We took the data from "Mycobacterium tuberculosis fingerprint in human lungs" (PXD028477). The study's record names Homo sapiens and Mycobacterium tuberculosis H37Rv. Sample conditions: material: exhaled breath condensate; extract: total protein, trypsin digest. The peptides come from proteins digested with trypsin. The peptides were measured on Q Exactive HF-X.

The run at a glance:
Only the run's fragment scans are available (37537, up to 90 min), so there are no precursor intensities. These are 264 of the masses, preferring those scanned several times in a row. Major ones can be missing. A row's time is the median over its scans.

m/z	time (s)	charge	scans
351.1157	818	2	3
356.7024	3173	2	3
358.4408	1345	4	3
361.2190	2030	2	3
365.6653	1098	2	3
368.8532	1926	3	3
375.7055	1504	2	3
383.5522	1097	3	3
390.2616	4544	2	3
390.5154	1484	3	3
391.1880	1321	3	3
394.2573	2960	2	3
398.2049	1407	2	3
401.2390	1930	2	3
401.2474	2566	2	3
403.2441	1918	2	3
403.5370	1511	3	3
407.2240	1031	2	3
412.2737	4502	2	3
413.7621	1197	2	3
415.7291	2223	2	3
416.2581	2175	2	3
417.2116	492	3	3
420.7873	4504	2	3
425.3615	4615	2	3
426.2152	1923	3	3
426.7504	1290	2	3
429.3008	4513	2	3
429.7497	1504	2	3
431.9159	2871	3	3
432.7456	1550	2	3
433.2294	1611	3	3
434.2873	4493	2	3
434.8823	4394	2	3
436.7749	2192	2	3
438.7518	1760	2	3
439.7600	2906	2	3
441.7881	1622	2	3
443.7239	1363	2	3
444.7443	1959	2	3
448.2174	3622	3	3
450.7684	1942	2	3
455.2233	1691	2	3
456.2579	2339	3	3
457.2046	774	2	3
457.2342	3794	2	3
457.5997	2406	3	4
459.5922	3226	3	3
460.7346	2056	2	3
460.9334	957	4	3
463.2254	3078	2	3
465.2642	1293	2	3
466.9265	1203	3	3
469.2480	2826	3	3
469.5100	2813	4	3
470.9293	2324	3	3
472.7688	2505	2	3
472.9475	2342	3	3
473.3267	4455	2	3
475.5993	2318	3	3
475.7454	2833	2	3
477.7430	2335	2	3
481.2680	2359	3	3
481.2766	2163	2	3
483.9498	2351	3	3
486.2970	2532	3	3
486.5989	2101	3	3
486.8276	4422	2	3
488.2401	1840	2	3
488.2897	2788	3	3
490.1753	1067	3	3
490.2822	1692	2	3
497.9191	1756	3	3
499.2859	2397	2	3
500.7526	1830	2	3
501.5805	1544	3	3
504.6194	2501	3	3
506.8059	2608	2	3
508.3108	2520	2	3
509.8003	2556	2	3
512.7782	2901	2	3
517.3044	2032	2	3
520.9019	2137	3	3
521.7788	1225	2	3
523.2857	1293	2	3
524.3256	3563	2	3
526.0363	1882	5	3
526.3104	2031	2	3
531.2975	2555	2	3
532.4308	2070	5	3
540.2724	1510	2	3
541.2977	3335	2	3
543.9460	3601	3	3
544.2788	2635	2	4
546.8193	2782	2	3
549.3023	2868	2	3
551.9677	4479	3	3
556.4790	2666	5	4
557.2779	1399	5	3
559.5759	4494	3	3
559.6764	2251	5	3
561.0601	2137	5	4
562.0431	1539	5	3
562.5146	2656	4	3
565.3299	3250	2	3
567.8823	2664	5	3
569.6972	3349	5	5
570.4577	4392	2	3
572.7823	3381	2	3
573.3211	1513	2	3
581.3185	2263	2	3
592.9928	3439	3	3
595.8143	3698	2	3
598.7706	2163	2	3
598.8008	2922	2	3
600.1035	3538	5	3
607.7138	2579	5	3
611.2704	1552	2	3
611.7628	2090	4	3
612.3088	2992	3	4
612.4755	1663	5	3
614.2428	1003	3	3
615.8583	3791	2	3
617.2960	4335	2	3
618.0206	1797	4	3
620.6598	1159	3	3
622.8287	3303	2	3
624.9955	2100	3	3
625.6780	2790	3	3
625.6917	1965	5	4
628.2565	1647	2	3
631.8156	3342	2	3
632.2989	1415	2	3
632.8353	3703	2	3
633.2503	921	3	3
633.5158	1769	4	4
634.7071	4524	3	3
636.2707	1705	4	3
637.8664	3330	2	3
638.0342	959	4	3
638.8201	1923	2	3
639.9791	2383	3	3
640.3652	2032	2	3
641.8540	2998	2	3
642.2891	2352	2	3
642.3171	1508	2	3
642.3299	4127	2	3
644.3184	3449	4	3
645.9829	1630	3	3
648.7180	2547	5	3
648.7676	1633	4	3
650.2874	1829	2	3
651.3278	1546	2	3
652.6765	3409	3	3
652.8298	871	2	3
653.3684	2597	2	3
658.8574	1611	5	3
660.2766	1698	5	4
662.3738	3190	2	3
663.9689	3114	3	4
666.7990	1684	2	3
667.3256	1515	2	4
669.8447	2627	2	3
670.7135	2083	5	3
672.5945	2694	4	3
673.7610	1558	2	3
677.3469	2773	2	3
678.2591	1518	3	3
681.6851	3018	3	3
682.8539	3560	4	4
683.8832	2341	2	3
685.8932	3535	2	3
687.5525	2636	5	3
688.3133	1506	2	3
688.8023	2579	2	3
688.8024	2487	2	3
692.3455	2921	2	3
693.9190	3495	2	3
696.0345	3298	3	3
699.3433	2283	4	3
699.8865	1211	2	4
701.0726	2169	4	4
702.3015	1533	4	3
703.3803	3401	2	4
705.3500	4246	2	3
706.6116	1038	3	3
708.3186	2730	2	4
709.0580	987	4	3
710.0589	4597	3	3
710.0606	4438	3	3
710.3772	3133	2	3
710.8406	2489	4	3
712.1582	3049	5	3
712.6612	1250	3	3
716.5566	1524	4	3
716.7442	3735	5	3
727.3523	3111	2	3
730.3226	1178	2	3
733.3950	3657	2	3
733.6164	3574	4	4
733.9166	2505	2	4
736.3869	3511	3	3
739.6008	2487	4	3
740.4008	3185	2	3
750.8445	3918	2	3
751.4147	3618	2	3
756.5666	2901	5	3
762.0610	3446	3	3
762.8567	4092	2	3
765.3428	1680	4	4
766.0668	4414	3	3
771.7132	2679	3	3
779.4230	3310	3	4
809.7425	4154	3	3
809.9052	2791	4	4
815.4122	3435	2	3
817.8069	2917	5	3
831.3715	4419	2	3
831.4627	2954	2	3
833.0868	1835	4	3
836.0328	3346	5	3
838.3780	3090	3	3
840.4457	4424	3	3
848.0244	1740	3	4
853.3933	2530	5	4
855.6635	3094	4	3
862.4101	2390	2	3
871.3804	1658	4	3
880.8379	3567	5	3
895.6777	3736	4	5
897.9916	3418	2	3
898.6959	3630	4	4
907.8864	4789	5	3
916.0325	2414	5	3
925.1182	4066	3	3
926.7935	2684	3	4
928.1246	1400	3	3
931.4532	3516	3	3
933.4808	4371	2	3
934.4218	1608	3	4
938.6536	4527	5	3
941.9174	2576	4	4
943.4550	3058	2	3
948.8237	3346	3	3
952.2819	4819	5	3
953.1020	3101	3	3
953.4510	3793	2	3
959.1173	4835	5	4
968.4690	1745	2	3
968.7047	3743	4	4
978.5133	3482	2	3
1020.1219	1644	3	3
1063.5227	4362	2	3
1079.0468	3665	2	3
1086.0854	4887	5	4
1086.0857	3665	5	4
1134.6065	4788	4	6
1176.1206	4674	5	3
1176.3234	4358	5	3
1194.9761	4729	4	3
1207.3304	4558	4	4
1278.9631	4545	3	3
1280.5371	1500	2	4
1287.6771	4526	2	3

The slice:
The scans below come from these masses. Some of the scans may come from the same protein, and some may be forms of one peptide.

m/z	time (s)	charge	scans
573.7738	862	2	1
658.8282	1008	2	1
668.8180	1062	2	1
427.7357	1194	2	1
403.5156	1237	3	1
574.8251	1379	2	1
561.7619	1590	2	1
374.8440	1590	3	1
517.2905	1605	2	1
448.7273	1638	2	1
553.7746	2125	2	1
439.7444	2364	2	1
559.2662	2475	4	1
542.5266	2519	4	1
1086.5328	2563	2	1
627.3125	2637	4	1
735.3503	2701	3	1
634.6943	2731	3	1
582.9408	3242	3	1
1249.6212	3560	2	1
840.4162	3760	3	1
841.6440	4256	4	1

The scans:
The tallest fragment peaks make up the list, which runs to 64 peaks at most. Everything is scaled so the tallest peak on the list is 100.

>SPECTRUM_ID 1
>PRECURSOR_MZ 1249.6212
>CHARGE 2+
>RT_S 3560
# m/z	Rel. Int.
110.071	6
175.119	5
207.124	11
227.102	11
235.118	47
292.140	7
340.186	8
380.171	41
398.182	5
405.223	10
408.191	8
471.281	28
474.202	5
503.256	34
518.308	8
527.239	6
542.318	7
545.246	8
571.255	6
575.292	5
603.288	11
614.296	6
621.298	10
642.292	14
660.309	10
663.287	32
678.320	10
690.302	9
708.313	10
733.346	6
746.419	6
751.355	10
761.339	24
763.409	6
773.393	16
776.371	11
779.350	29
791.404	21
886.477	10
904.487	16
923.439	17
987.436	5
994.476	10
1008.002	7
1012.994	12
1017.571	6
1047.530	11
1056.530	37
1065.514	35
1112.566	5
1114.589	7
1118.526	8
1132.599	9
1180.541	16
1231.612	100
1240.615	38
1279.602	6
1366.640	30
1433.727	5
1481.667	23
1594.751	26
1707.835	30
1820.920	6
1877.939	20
Candidate peptides:
1. EVGTPHGIILDSVDAAFIC(cam)PGSSR [0.99]
Source protein: Hemopexin (HPX, P02790)
Fragment matches: 110.071 (immonium H); 175.119 (y1); 207.124 (int PH-CO); 235.118 (int PH); 292.140 (int PHG); 405.223 (int PHGI); 503.256 (y5); 518.308 (int PHGII); 603.288 (b6-H2O); 621.298 (b6); 660.309 (b7-H2O); 663.287 (y6); 678.320 (b7); 763.409 (a8); 773.393 (b8-H2O); 776.371 (y7); 791.404 (b8); 886.477 (b9-H2O); 904.487 (b9); 923.439 (y8); 994.476 (y9); 1008.002 (y19++); 1017.571 (b10); 1047.530 (y20-H2O++); 1056.530 (y20++); 1065.514 (y10); 1114.589 (b11-H2O); 1132.599 (b11); 1180.541 (y11); 1240.615 (parent-H2O++); 1279.602 (y12); 1366.640 (y13); 1433.727 (b14); 1481.667 (y14); 1594.751 (y15); 1707.835 (y16); 1820.920 (y17); 1877.939 (y18)

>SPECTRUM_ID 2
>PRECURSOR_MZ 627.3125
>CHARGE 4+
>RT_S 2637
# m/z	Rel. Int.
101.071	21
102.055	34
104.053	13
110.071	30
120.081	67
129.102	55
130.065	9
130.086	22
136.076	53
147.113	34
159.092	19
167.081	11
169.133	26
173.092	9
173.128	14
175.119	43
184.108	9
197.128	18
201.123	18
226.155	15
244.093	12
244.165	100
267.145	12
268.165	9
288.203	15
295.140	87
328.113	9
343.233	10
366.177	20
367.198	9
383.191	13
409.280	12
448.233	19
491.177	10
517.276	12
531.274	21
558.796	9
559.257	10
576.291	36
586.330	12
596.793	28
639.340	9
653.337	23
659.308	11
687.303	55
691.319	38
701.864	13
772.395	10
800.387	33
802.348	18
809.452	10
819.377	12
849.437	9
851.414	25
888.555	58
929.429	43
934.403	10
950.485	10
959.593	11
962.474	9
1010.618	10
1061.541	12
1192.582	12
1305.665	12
Candidate peptides:
1. FTDHLK(cam)YVMLPVADQDQC(cam)IR [0.40]
2. FTDH(cam)LKYVMLPVADQDQC(cam)IR [0.20]
3. (cam)-FTDHLKYVMLPVADQDQC(cam)IR [0.05]
4. another sequence or form [0.35]
The site of the modification is ambiguous.
Source protein: Haptoglobin (HP, P00738), if the peptide is right
Fragment matches (top candidate): 101.071 (immonium Q); 104.053 (immonium M); 110.071 (immonium H); 120.081 (immonium F); 136.076 (immonium Y); 175.119 (y1); 268.165 (int PVA); 288.203 (y2); 366.177 (int DHL); 383.191 (int PVAD); 448.233 (y3); 531.274 (b8++); 576.291 (y4); 596.793 (b9++); 653.337 (b10++); 691.319 (y5); 701.864 (b11++); 802.348 (y6-NH3); 819.377 (y6); 934.403 (y7); 962.474 (b7); 1061.541 (b8); 1192.582 (b9); 1305.665 (b10)

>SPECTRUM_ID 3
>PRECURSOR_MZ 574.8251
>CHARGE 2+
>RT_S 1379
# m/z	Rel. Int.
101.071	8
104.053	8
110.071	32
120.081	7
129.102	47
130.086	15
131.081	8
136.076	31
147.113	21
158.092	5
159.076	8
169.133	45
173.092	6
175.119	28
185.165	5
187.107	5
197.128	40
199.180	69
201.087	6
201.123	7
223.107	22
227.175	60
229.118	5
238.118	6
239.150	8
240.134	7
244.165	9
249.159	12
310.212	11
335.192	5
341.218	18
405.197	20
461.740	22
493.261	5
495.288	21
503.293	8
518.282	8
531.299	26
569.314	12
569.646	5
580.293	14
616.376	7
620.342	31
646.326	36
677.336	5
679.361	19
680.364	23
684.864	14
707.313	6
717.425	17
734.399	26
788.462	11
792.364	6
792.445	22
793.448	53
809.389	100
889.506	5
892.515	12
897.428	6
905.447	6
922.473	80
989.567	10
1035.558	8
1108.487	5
Candidate peptides:
1. LLIYDNNKR [0.99]
Source protein: Immunoglobulin lambda variable 1-51 (IGLV1-51, P01701)
Fragment matches: 136.076 (immonium Y); 158.092 (y1-NH3); 175.119 (y1); 199.180 (a2); 227.175 (b2); 405.197 (y6++); 461.740 (y7++); 518.282 (y8++); 531.299 (y4); 646.326 (y5); 792.364 (y6-NH3); 809.389 (y6); 905.447 (y7-NH3); 922.473 (y7); 1035.558 (y8)

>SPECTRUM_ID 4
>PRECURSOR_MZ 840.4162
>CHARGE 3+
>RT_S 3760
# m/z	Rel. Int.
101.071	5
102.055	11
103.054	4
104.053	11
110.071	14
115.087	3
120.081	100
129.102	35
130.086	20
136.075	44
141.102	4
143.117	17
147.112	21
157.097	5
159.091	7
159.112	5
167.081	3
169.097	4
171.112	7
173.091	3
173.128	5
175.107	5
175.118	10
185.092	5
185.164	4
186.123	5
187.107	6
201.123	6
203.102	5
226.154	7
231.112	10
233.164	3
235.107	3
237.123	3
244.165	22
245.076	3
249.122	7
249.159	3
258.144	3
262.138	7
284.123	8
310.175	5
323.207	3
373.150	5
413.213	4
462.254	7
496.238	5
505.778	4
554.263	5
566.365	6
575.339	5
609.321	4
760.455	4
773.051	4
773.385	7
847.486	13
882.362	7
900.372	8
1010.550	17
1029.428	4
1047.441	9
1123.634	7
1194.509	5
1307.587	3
Candidate peptides:
1. TTPPMLDSDGSFFLYSK(cam)LTVDK [0.40]
2. another sequence or form [0.60]
Source protein: Immunoglobulin heavy constant gamma 2 (IGHG2, P01859) (or a close relative), if the peptide is right
Fragment matches: 104.053 (immonium M); 120.081 (immonium F); 129.102 (y1-H2O); 130.086 (y1-NH3); 136.075 (immonium Y); 147.112 (y1); 173.128 (int TV-CO); 175.107 (a2); 185.092 (b2-H2O); 201.123 (int TV); 203.102 (b2); 235.107 (int SF); 262.138 (y2); 462.254 (y4); 505.778 (y8++); 554.263 (int PPMLD); 575.339 (y5); 760.455 (y6); 773.051 (y20+++); 773.385 (y20+++ isotope); 847.486 (y7); 1010.550 (y8); 1123.634 (y9)

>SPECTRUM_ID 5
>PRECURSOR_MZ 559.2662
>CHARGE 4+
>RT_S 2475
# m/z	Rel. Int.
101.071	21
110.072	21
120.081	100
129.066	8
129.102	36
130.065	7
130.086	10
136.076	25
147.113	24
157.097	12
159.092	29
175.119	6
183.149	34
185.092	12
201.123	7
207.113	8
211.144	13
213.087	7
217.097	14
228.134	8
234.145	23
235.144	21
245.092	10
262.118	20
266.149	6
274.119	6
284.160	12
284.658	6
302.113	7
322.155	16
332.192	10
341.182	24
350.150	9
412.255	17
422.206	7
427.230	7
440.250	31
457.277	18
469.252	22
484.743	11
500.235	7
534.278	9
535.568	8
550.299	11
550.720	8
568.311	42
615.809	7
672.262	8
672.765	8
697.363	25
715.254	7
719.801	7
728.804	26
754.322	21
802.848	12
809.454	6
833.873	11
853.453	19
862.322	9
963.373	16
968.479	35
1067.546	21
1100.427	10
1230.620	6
Candidate peptides:
1. SPVGVQPILNEHTFC(cys)AGMSK [0.85]
2. another sequence or form [0.15]
Source protein: Haptoglobin (HP, P00738)
Fragment matches: 101.071 (immonium Q); 110.072 (immonium H); 120.081 (immonium F); 129.066 (int AG); 129.102 (y1-H2O); 130.086 (y1-NH3); 147.113 (y1); 157.097 (a2); 183.149 (int PI-CO); 185.092 (b2); 211.144 (int PI); 228.134 (int VQ); 234.145 (y2); 266.149 (b3-H2O); 284.160 (b3); 341.182 (b4); 412.255 (a5); 422.206 (y4); 440.250 (b5); 550.299 (b6-H2O); 550.720 (y9++); 568.311 (b6); 672.262 (y11++); 672.765 (y11++ isotope); 715.254 (y6); 719.801 (y12-H2O++); 728.804 (y12++); 833.873 (y14++); 862.322 (y7); 963.373 (y8); 1100.427 (y9)

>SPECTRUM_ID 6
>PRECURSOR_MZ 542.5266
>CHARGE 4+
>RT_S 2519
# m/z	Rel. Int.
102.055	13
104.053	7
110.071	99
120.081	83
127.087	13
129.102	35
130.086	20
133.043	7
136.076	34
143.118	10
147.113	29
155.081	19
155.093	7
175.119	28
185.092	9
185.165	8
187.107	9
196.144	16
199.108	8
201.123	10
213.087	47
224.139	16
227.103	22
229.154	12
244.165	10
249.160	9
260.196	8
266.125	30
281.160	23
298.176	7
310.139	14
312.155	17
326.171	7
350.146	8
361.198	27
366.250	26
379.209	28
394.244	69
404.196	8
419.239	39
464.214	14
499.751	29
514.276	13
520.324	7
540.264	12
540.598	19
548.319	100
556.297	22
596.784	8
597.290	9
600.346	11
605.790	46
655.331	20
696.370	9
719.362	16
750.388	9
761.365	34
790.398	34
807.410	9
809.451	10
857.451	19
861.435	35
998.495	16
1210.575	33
Candidate peptides:
1. (pyro)-QLGLPGPPDVPDHAAYHPFR [0.99]
Source protein: Inter-alpha-trypsin inhibitor heavy chain H4 (ITIH4, Q14624)
Fragment matches: 110.071 (immonium H); 120.081 (immonium F); 127.087 (int PG-CO); 136.076 (immonium Y); 155.081 (int PG); 175.119 (y1); 185.092 (int PD-CO); 213.087 (int PD); 310.139 (int PPD); 312.155 (int PDV); 350.146 (int PDH); 404.196 (y10+++); 419.239 (y3); 464.214 (int PGPPD); 499.751 (y8++); 540.264 (y14+++); 540.598 (y14+++ isotope); 556.297 (y4); 596.784 (y10-H2O++); 597.290 (y10-H2O++ isotope); 605.790 (y10++); 655.331 (y11++); 719.362 (y5); 761.365 (y13++); 790.398 (y6); 861.435 (y7); 998.495 (y8); 1210.575 (y10)

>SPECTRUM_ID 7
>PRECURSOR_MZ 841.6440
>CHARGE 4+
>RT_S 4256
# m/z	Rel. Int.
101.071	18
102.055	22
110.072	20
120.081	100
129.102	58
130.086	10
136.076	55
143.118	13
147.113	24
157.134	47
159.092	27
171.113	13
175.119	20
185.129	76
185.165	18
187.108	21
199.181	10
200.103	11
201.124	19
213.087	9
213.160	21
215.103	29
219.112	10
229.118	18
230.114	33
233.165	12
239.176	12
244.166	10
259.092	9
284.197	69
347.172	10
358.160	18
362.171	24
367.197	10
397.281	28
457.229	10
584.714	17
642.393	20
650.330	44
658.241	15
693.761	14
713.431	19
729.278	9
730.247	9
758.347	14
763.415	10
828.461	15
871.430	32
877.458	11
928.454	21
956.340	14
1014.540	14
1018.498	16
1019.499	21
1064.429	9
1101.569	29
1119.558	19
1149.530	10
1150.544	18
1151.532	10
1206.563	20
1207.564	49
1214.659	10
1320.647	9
Candidate peptides:
1. QPNC(cam)DDPETEEAALVAIDYINQNLPWGYK [0.90]
Source protein: Alpha-2-HS-glycoprotein (AHSG, P02765)
Fragment matches: 101.071 (a1); 102.055 (immonium E); 129.102 (y1-H2O); 130.086 (y1-NH3); 136.076 (immonium Y); 147.113 (y1); 159.092 (immonium W); 367.197 (y3); 650.330 (y5); 730.247 (b6); 763.415 (y6); 877.458 (y7); 956.340 (b8); 1119.558 (y9)

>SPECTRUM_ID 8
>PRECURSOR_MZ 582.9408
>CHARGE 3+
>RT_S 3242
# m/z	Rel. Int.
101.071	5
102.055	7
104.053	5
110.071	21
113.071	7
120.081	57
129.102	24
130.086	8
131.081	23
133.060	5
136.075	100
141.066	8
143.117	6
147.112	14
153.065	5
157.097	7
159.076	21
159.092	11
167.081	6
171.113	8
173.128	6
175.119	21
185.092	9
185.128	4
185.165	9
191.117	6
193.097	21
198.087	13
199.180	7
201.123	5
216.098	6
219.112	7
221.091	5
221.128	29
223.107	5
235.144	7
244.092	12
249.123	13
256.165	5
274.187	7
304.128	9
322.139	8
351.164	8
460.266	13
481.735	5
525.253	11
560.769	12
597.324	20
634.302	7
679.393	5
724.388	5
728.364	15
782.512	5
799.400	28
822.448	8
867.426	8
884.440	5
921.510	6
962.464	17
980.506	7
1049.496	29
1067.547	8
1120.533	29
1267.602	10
Candidate peptides:
1. ASGFTFSSYAMHWVR [0.99]
Source protein: Immunoglobulin heavy variable 3-30-3 (IGHV3-30-3, P0DP02) (or a close relative)
Fragment matches: 104.053 (immonium M); 110.071 (immonium H); 120.081 (immonium F); 131.081 (a2); 136.075 (immonium Y); 141.066 (b2-H2O); 159.076 (b2); 159.092 (immonium W); 175.119 (y1); 198.087 (b3-H2O); 216.098 (b3); 221.128 (int FT-CO); 249.123 (int FT); 274.187 (y2); 304.128 (int FSS-H2O); 322.139 (int FSS); 460.266 (y3); 481.735 (y7++); 525.253 (y8++); 597.324 (y4); 728.364 (y5); 799.400 (y6); 962.464 (y7); 1049.496 (y8)

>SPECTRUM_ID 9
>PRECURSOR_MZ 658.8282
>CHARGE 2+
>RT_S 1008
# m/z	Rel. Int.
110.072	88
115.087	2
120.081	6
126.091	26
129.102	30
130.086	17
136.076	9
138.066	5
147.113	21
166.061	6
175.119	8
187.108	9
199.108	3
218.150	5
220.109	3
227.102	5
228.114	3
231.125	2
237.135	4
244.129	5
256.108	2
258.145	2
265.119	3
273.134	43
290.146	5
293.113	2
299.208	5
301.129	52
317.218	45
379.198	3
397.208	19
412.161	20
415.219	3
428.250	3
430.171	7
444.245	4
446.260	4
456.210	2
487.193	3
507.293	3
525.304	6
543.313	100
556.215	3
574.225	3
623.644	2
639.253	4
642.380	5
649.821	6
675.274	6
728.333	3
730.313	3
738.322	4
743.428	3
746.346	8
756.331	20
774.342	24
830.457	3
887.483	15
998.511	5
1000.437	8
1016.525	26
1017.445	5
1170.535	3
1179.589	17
Candidate peptides:
1. HYEGSTVPEK(ac)K [0.90]
Source protein: Haptoglobin (HP, P00738)
Fragment matches: 110.072 (immonium H); 126.091 (immonium K(ac)-NH3); 129.102 (y1-H2O); 130.086 (y1-NH3); 136.076 (immonium Y); 147.113 (y1); 199.108 (int PE-CO); 227.102 (int PE); 265.119 (int YE-CO); 273.134 (a2); 293.113 (int YE); 299.208 (y2-H2O); 301.129 (b2); 317.218 (y2); 379.198 (int PEK(ac)-H2O); 397.208 (int PEK(ac)); 412.161 (b3-H2O); 428.250 (y3-H2O); 430.171 (b3); 444.245 (y8++); 446.260 (y3); 487.193 (b4); 525.304 (y4-H2O); 543.313 (y4); 556.215 (b5-H2O); 574.225 (b5); 642.380 (y5); 649.821 (parent-H2O++); 675.274 (b6); 743.428 (y6); 746.346 (a7); 756.331 (b7-H2O); 774.342 (b7); 830.457 (y7); 887.483 (y8); 998.511 (y9-H2O); 1000.437 (b9); 1016.525 (y9); 1170.535 (b10); 1179.589 (y10)

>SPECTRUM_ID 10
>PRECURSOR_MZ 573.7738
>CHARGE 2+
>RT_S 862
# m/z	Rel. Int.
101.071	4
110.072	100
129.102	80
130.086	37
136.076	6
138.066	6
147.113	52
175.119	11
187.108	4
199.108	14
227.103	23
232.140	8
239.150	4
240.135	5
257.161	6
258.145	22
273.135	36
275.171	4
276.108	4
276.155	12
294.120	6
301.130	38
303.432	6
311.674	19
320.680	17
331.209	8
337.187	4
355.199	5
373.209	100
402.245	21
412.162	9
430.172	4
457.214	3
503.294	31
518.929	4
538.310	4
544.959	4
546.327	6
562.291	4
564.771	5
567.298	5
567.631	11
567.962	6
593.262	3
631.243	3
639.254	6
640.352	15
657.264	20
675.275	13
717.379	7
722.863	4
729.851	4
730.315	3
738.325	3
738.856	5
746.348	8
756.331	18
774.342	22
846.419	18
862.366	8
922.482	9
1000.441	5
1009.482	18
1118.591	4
Relative to scan 9, the neutral mass is about 170.11 Da lighter. The peaks in common include that scan's b2, b3, b6, b7, b9 and y1. Shifted by that mass: that scan's y3 to 276.155 (y2 here), y4 to 373.209 (y3 here), y8 to 717.379 (y7 here), y9 to 846.419 (y8 here), y10 to 1009.482 (y9 here).
Candidate peptides:
1. HYEGSTVPEK [0.99]
Source protein: Haptoglobin (HP, P00738)
Fragment matches: 110.072 (immonium H); 129.102 (y1-H2O); 130.086 (y1-NH3); 136.076 (immonium Y); 147.113 (y1); 199.108 (int PE-CO); 227.103 (int PE); 258.145 (y2-H2O); 273.135 (a2); 276.155 (y2); 301.130 (b2); 355.199 (y3-H2O); 373.209 (y3); 412.162 (b3-H2O); 430.172 (b3); 564.771 (parent-H2O++); 657.264 (b6-H2O); 675.275 (b6); 717.379 (y7); 746.348 (a7); 756.331 (b7-H2O); 774.342 (b7); 846.419 (y8); 1000.441 (b9); 1009.482 (y9)

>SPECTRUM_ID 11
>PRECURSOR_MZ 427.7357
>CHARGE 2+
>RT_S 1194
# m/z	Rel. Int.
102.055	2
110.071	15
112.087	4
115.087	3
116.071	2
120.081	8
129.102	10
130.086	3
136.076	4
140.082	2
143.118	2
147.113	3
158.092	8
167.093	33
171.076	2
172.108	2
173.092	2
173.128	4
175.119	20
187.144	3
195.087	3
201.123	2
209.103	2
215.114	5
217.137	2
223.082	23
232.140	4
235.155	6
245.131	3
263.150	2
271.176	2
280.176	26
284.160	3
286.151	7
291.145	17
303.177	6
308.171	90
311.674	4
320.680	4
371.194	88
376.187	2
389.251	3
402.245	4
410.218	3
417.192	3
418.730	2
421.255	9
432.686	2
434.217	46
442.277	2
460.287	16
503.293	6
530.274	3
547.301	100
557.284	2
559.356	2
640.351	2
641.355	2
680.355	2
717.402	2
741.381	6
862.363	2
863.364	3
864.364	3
Candidate peptides: none found

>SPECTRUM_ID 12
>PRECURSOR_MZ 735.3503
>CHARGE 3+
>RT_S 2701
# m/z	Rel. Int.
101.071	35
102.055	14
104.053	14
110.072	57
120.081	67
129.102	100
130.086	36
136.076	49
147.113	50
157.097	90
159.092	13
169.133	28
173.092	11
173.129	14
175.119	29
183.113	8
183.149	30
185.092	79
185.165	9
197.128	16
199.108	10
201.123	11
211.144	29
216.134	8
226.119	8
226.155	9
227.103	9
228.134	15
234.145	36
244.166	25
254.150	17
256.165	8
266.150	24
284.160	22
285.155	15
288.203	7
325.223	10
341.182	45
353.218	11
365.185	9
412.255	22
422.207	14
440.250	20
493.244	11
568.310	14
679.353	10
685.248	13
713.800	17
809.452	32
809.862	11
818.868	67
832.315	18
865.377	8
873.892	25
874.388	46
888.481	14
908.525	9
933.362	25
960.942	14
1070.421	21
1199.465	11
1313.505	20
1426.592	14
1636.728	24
Candidate peptides: not identified

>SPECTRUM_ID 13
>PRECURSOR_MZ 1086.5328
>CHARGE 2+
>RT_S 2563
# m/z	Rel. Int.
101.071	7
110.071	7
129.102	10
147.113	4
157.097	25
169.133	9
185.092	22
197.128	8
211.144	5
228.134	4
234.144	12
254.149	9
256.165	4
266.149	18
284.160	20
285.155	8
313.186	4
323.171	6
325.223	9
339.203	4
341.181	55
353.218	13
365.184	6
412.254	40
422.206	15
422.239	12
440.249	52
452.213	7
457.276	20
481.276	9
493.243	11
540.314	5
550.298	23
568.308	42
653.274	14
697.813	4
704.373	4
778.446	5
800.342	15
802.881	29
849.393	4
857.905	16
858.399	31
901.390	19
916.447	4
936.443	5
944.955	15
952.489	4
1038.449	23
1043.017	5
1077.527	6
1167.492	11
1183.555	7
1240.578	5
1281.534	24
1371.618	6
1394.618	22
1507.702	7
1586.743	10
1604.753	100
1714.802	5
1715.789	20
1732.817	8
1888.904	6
Compared with scan 5, the neutral mass is about 61.98 Da lighter. Shared peaks include that scan's b2, b3, b4, b5, b6, y1, y2 and y4. Moved by the same mass, divided by the ion's charge: scan 5's y6 to 653.274, y7 to 800.342, y8 to 901.390, y9 to 1038.449, y12++ to 697.813.
Candidate peptides:
1. SPVGVQPILNEHTFC(cam)AGMSK [0.99]
Source protein: Haptoglobin (HP, P00738)
Fragment matches: 101.071 (immonium Q); 110.071 (immonium H); 129.102 (y1-H2O); 147.113 (y1); 157.097 (a2); 169.133 (int PV-CO); 185.092 (b2); 197.128 (int PV); 211.144 (int PI); 228.134 (int VQ); 234.144 (y2); 254.149 (int PVG); 256.165 (a3); 266.149 (b3-H2O); 284.160 (b3); 285.155 (int GVQ); 313.186 (a4); 323.171 (b4-H2O); 339.203 (int QPI); 341.181 (b4); 353.218 (int PVGV); 365.184 (y3); 412.254 (a5); 422.206 (y4); 422.239 (b5-H2O); 440.249 (b5); 481.276 (int PVGVQ); 493.243 (y5); 540.314 (a6); 550.298 (b6-H2O); 568.308 (b6); 653.274 (y6); 697.813 (y12++); 704.373 (int PILNEH); 778.446 (b8); 800.342 (y7); 802.881 (y14++); 857.905 (y15-H2O++); 858.399 (y15-NH3++); 901.390 (y8); 916.447 (y16++); 936.443 (y17-NH3++); 944.955 (y17++); 1038.449 (y9); 1043.017 (y19++); 1077.527 (parent-H2O++); 1167.492 (y10); 1281.534 (y11); 1394.618 (y12); 1507.702 (y13); 1586.743 (y14-H2O); 1604.753 (y14); 1714.802 (y15-H2O); 1715.789 (y15-NH3); 1732.817 (y15); 1888.904 (y17)

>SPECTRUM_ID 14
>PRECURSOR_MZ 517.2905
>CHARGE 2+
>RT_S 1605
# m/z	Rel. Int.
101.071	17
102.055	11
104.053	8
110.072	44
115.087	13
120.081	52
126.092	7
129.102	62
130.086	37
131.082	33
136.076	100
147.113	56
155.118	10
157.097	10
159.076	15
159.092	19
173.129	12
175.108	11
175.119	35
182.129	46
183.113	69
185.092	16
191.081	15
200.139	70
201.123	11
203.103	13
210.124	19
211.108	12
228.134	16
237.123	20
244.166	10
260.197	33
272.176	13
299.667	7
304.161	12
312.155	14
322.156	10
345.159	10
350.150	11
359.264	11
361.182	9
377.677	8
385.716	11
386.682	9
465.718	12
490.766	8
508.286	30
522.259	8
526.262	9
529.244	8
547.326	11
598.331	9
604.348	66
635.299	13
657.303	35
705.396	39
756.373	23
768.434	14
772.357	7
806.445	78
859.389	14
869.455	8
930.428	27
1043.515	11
Candidate peptides:
1. QVTTGGMVLK [0.99]
Source protein: Complement C1q subcomponent subunit B (C1QB, P02746)
Fragment matches: 101.071 (a1); 104.053 (immonium M); 129.102 (y1-H2O); 130.086 (y1-NH3); 131.082 (int TG-CO); 147.113 (y1); 159.076 (int TG); 173.129 (int VT-CO); 175.108 (int TT-CO); 183.113 (int VT-H2O); 185.092 (int TT-H2O); 200.139 (a2); 201.123 (int VT); 203.103 (int TT); 210.124 (b2-H2O); 211.108 (b2-NH3); 228.134 (b2); 260.197 (y2); 312.155 (b3-NH3); 345.159 (int GGMV); 359.264 (y3); 508.286 (parent-H2O++); 526.262 (b6-H2O); 547.326 (y5); 604.348 (y6); 657.303 (b7-H2O); 705.396 (y7); 756.373 (b8-H2O); 806.445 (y8); 869.455 (b9-H2O)

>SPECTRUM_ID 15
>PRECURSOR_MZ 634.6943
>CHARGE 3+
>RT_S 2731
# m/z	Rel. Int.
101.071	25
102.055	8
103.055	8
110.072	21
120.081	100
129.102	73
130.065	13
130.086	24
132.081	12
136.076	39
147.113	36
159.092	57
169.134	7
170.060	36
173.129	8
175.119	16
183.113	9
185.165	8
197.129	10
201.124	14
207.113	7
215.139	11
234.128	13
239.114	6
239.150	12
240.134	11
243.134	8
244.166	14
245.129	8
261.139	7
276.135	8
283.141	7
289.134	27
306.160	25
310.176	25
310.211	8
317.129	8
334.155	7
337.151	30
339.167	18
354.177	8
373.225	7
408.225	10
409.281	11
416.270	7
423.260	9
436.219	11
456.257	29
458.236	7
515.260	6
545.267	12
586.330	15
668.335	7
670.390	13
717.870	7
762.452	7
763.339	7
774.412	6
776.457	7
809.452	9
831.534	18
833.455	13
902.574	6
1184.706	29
Candidate peptides:
1. WFQQKPGQAPVLVIYK [0.90]
Source protein: Immunoglobulin lambda variable 3-27 (IGLV3-27, P01718)
Fragment matches: 101.071 (immonium Q); 120.081 (immonium F); 129.102 (y1-H2O); 130.086 (y1-NH3); 136.076 (immonium Y); 147.113 (y1); 159.092 (immonium W); 283.141 (int PGQ); 306.160 (a2); 310.176 (y2); 310.211 (int PVL); 334.155 (b2); 354.177 (int PGQA); 409.281 (int PVLV); 416.270 (y7++); 423.260 (y3); 831.534 (y7); 902.574 (y8); 1184.706 (y11)

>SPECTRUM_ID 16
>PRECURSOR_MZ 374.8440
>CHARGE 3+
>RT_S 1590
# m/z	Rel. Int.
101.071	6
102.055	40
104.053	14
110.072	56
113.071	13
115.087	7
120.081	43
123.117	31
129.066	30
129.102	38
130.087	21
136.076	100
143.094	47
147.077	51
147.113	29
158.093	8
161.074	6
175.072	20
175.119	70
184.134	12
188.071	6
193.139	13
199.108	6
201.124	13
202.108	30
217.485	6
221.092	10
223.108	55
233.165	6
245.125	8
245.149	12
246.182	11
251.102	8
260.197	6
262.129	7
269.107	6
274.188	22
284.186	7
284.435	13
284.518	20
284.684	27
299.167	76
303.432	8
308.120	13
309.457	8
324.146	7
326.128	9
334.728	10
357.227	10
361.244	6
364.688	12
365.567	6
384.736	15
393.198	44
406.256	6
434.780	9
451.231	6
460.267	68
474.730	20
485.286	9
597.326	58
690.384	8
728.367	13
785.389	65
Candidate peptides:
1. SSYGMHWVR [0.99]
Source protein: Immunoglobulin heavy variable 3-30-5 (IGHV3-30-5, P0DP03) (or a close relative)
Fragment matches: 104.053 (immonium M); 110.072 (immonium H); 136.076 (immonium Y); 147.077 (a2); 158.093 (y1-NH3); 175.072 (b2); 175.119 (y1); 221.092 (int YG); 223.108 (int SY-CO); 251.102 (int SY); 269.107 (int MH); 274.188 (y2); 299.167 (y4++); 324.146 (int HW); 326.128 (int GMH); 364.688 (y5++); 393.198 (y6++); 460.267 (y3); 474.730 (y7++); 597.326 (y4); 728.367 (y5); 785.389 (y6)

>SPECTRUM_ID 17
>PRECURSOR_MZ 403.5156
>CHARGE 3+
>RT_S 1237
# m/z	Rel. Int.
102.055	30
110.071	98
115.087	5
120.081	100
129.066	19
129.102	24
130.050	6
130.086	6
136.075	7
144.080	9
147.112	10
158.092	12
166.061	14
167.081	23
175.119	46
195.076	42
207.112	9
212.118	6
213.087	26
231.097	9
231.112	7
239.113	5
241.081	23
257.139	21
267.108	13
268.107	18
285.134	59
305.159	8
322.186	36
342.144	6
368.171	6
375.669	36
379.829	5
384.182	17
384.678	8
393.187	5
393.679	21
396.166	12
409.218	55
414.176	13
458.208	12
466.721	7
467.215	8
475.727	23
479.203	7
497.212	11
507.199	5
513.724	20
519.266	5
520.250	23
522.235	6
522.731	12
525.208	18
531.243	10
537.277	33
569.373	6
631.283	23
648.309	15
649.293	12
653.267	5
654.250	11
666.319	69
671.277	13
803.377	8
Candidate peptides:
1. EEFHEQSFR [0.99]
Source protein: Factor VII-activating protease (HABP2, Q14520)
Fragment matches: 102.055 (a1); 110.071 (immonium H); 120.081 (immonium F); 158.092 (y1-NH3); 175.119 (y1); 231.097 (a2); 239.113 (int HE-CO); 241.081 (b2-H2O); 257.139 (int FH-CO); 267.108 (int HE); 285.134 (int FH); 305.159 (y2-NH3); 322.186 (y2); 393.187 (y6-H2O++); 393.679 (y6-NH3++); 396.166 (int EFH-H2O); 409.218 (y3); 414.176 (int EFH); 466.721 (y7-H2O++); 467.215 (y7-NH3++); 475.727 (y7++); 519.266 (y4-H2O); 520.250 (y4-NH3); 525.208 (b4-H2O); 531.243 (y8-H2O++); 537.277 (y4); 648.309 (y5-H2O); 649.293 (y5-NH3); 654.250 (b5-H2O); 666.319 (y5); 803.377 (y6)

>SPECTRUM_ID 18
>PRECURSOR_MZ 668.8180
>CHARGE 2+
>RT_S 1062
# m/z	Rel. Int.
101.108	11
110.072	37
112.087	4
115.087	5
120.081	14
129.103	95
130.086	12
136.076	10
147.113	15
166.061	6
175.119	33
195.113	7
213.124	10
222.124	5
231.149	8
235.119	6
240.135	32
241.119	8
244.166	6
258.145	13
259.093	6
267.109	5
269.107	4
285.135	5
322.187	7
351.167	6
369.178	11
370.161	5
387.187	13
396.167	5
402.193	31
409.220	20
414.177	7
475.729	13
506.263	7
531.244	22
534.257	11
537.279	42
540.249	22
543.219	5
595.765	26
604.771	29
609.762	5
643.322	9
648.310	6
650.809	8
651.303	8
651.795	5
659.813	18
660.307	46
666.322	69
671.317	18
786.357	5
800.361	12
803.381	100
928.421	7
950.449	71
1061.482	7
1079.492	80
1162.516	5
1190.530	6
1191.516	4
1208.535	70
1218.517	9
Compared with scan 17, this peptide measures about 128.10 Da heavier. Shared peaks include scan 17's y1, y2, y3, y4, y5, y6 and y7++.
Candidate peptides:
1. KEEFHEQSFR [0.99]
Source protein: Factor VII-activating protease (HABP2, Q14520)
Fragment matches: 101.108 (a1); 110.072 (immonium H); 112.087 (immonium R-NH3); 120.081 (immonium F); 175.119 (y1); 240.135 (b2-H2O); 241.119 (b2-NH3); 258.145 (b2); 259.093 (int EE); 267.109 (int HE); 285.135 (int FH); 322.187 (y2); 369.178 (b3-H2O); 370.161 (b3-NH3); 387.187 (b3); 396.167 (int EFH-H2O); 402.193 (y6++); 409.220 (y3); 414.177 (int EFH); 475.729 (y7++); 506.263 (a4); 531.244 (y8-H2O++); 534.257 (b4); 537.279 (y4); 540.249 (y8++); 543.219 (int EEFH); 595.765 (y9-H2O++); 604.771 (y9++); 643.322 (a5); 648.310 (y5-H2O); 659.813 (parent-H2O++); 660.307 (parent-NH3++); 666.322 (y5); 671.317 (b5); 786.357 (y6-NH3); 800.361 (b6); 803.381 (y6); 928.421 (b7); 950.449 (y7); 1061.482 (y8-H2O); 1079.492 (y8); 1162.516 (b9); 1190.530 (y9-H2O); 1191.516 (y9-NH3); 1208.535 (y9)

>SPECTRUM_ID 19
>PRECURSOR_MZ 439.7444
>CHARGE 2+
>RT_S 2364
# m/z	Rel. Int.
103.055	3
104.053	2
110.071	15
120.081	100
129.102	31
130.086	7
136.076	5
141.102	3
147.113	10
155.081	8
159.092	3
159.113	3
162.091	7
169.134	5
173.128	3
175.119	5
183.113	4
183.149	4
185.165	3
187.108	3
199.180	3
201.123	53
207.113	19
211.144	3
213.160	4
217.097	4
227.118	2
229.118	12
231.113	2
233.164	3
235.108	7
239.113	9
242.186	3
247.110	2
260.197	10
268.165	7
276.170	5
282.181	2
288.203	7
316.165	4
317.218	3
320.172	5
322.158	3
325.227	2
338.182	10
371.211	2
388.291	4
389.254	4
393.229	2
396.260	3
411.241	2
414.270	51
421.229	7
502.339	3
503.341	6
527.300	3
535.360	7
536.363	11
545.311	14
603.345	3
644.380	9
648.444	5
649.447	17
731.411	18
Candidate peptides:
1. FSVMPGLK [0.99]
Source protein: Inter-alpha-trypsin inhibitor heavy chain H4 (ITIH4, Q14624)
Fragment matches: 104.053 (immonium M); 120.081 (immonium F); 129.102 (y1-H2O); 130.086 (y1-NH3); 147.113 (y1); 155.081 (int PG); 159.113 (int SV-CO); 187.108 (int SV); 207.113 (a2); 217.097 (b2-H2O); 235.108 (b2); 242.186 (y2-H2O); 260.197 (y2); 268.165 (int PGL); 316.165 (b3-H2O); 317.218 (y3); 396.260 (y4-H2O); 414.270 (y4); 545.311 (y5); 644.380 (y6); 731.411 (y7)

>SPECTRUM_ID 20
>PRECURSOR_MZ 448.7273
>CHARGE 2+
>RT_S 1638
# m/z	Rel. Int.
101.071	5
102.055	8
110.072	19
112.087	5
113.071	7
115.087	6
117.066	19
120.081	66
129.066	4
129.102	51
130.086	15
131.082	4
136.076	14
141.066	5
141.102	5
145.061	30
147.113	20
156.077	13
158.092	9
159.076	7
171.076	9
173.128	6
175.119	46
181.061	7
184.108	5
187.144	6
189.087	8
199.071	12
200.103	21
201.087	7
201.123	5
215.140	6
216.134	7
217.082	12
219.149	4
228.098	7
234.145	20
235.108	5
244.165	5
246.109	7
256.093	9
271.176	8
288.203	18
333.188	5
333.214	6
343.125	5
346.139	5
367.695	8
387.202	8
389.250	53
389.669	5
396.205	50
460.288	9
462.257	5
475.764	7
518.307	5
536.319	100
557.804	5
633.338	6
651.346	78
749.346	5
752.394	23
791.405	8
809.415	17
Candidate peptides:
1. SGTDFTLR [0.99]
Fragment matches: 112.087 (immonium R-NH3); 117.066 (a2); 120.081 (immonium F); 131.082 (int GT-CO); 141.066 (int GT-H2O); 145.061 (b2); 158.092 (y1-NH3); 159.076 (int GT); 175.119 (y1); 187.144 (int TL-CO); 189.087 (int TD-CO); 199.071 (int TD-H2O); 215.140 (int TL); 217.082 (int TD); 228.098 (b3-H2O); 246.109 (b3); 271.176 (y2-NH3); 288.203 (y2); 343.125 (b4-H2O); 367.695 (y6-H2O++); 389.250 (y3); 396.205 (y7-H2O++); 518.307 (y4-H2O); 536.319 (y4); 633.338 (y5-H2O); 651.346 (y5); 752.394 (y6); 791.405 (y7-H2O); 809.415 (y7)

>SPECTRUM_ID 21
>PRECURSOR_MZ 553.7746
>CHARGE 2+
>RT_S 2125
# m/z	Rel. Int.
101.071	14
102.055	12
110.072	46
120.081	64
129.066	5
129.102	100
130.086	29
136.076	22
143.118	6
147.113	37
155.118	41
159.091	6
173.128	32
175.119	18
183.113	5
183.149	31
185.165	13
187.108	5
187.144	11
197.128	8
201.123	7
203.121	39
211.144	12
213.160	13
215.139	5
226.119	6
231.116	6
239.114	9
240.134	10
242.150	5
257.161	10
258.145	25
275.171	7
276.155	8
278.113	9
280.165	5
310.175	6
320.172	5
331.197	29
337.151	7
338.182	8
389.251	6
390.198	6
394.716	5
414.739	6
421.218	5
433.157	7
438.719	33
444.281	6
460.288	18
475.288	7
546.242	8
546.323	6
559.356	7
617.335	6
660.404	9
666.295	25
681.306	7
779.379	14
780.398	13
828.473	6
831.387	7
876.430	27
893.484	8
Candidate peptides:
1. VMPIC(cys)LPSK [0.90]
Source protein: Haptoglobin (HP, P00738) (or a close relative)
Fragment matches: 129.102 (y1-H2O); 130.086 (y1-NH3); 147.113 (y1); 203.121 (a2); 231.116 (b2); 331.197 (y3); 433.157 (int PIC(cys)); 438.719 (y7++); 444.281 (y4); 546.242 (int PIC(cys)L); 666.295 (y5); 779.379 (y6); 876.430 (y7)

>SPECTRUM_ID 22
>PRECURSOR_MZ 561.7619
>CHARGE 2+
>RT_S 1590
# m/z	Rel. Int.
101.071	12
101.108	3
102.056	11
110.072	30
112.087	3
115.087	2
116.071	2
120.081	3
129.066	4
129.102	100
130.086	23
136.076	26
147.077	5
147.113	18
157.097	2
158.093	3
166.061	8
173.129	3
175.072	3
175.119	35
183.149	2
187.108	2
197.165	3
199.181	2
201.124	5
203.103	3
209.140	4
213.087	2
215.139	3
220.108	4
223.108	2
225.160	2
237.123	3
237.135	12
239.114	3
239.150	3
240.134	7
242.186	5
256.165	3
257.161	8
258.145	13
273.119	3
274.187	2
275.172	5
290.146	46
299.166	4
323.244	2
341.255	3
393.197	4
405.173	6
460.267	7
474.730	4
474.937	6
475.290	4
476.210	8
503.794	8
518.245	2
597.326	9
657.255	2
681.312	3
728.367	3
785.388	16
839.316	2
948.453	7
Same neutral mass as scan 16, in a different charge state and at about the same time. Recurring here: scan 16's y2, y3, y4, y4++, y5, y6, y6++ and y7++.
Candidate peptides:
1. SSYGMHWVR [0.99]
Source protein: Immunoglobulin heavy variable 3-30-5 (IGHV3-30-5, P0DP03) (or a close relative)
Fragment matches: 110.072 (immonium H); 112.087 (immonium R-NH3); 136.076 (immonium Y); 147.077 (a2); 158.093 (y1-NH3); 175.072 (b2); 175.119 (y1); 257.161 (y2-NH3); 274.187 (y2); 299.166 (y4++); 393.197 (y6++); 460.267 (y3); 474.730 (y7++); 518.245 (y8++); 597.326 (y4); 728.367 (y5); 785.388 (y6); 948.453 (y7)

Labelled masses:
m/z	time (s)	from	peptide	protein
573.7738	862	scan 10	HYEGSTVPEK	HP
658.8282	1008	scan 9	HYEGSTVPEK(ac)K	HP
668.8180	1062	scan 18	KEEFHEQSFR	HABP2
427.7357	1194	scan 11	unknown	-
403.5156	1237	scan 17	EEFHEQSFR	HABP2
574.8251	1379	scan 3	LLIYDNNKR	IGLV1-51
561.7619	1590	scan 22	SSYGMHWVR	IGHV3-30-5 (or a close relative)
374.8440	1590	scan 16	SSYGMHWVR	IGHV3-30-5 (or a close relative)
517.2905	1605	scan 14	QVTTGGMVLK	C1QB
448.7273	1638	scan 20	SGTDFTLR	-
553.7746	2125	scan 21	VMPIC(cys)LPSK	HP (or a close relative)
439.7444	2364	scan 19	FSVMPGLK	ITIH4
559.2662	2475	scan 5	SPVGVQPILNEHTFC(cys)AGMSK	HP
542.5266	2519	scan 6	(pyro)-QLGLPGPPDVPDHAAYHPFR	ITIH4
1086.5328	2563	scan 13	SPVGVQPILNEHTFC(cam)AGMSK	HP
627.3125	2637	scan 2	FTDHLK(cam)YVMLPVADQDQC(cam)IR (only a guess)	HP, if the peptide is right
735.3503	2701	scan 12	unknown	-
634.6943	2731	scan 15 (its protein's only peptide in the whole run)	WFQQKPGQAPVLVIYK	IGLV3-27 (rests on one peptide)
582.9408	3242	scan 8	ASGFTFSSYAMHWVR	IGHV3-30-3 (or a close relative)
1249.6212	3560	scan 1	EVGTPHGIILDSVDAAFIC(cam)PGSSR	HPX
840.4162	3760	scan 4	TTPPMLDSDGSFFLYSK(cam)LTVDK (only a guess)	IGHG2 (or a close relative), if the peptide is right
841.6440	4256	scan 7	QPNC(cam)DDPETEEAALVAIDYINQNLPWGYK	AHSG

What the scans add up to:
- Scans 5, 9, 10, 13 and 21: 4 peptides of Haptoglobin (HP, P00738). These scans cover residues 262-270, 312-322 and 326-345 of its 406 residues. 1 of the peptides could also come from a close relative. Scan 2 may belong here too.
- Scans 6 and 19: 2 peptides of Inter-alpha-trypsin inhibitor heavy chain H4 (ITIH4, Q14624). These scans cover residues 669-688 and 819-826 of its 930 residues.
- Scans 17 and 18: 2 peptides of Factor VII-activating protease (HABP2, Q14520). These scans cover residues 382-391 of its 560 residues.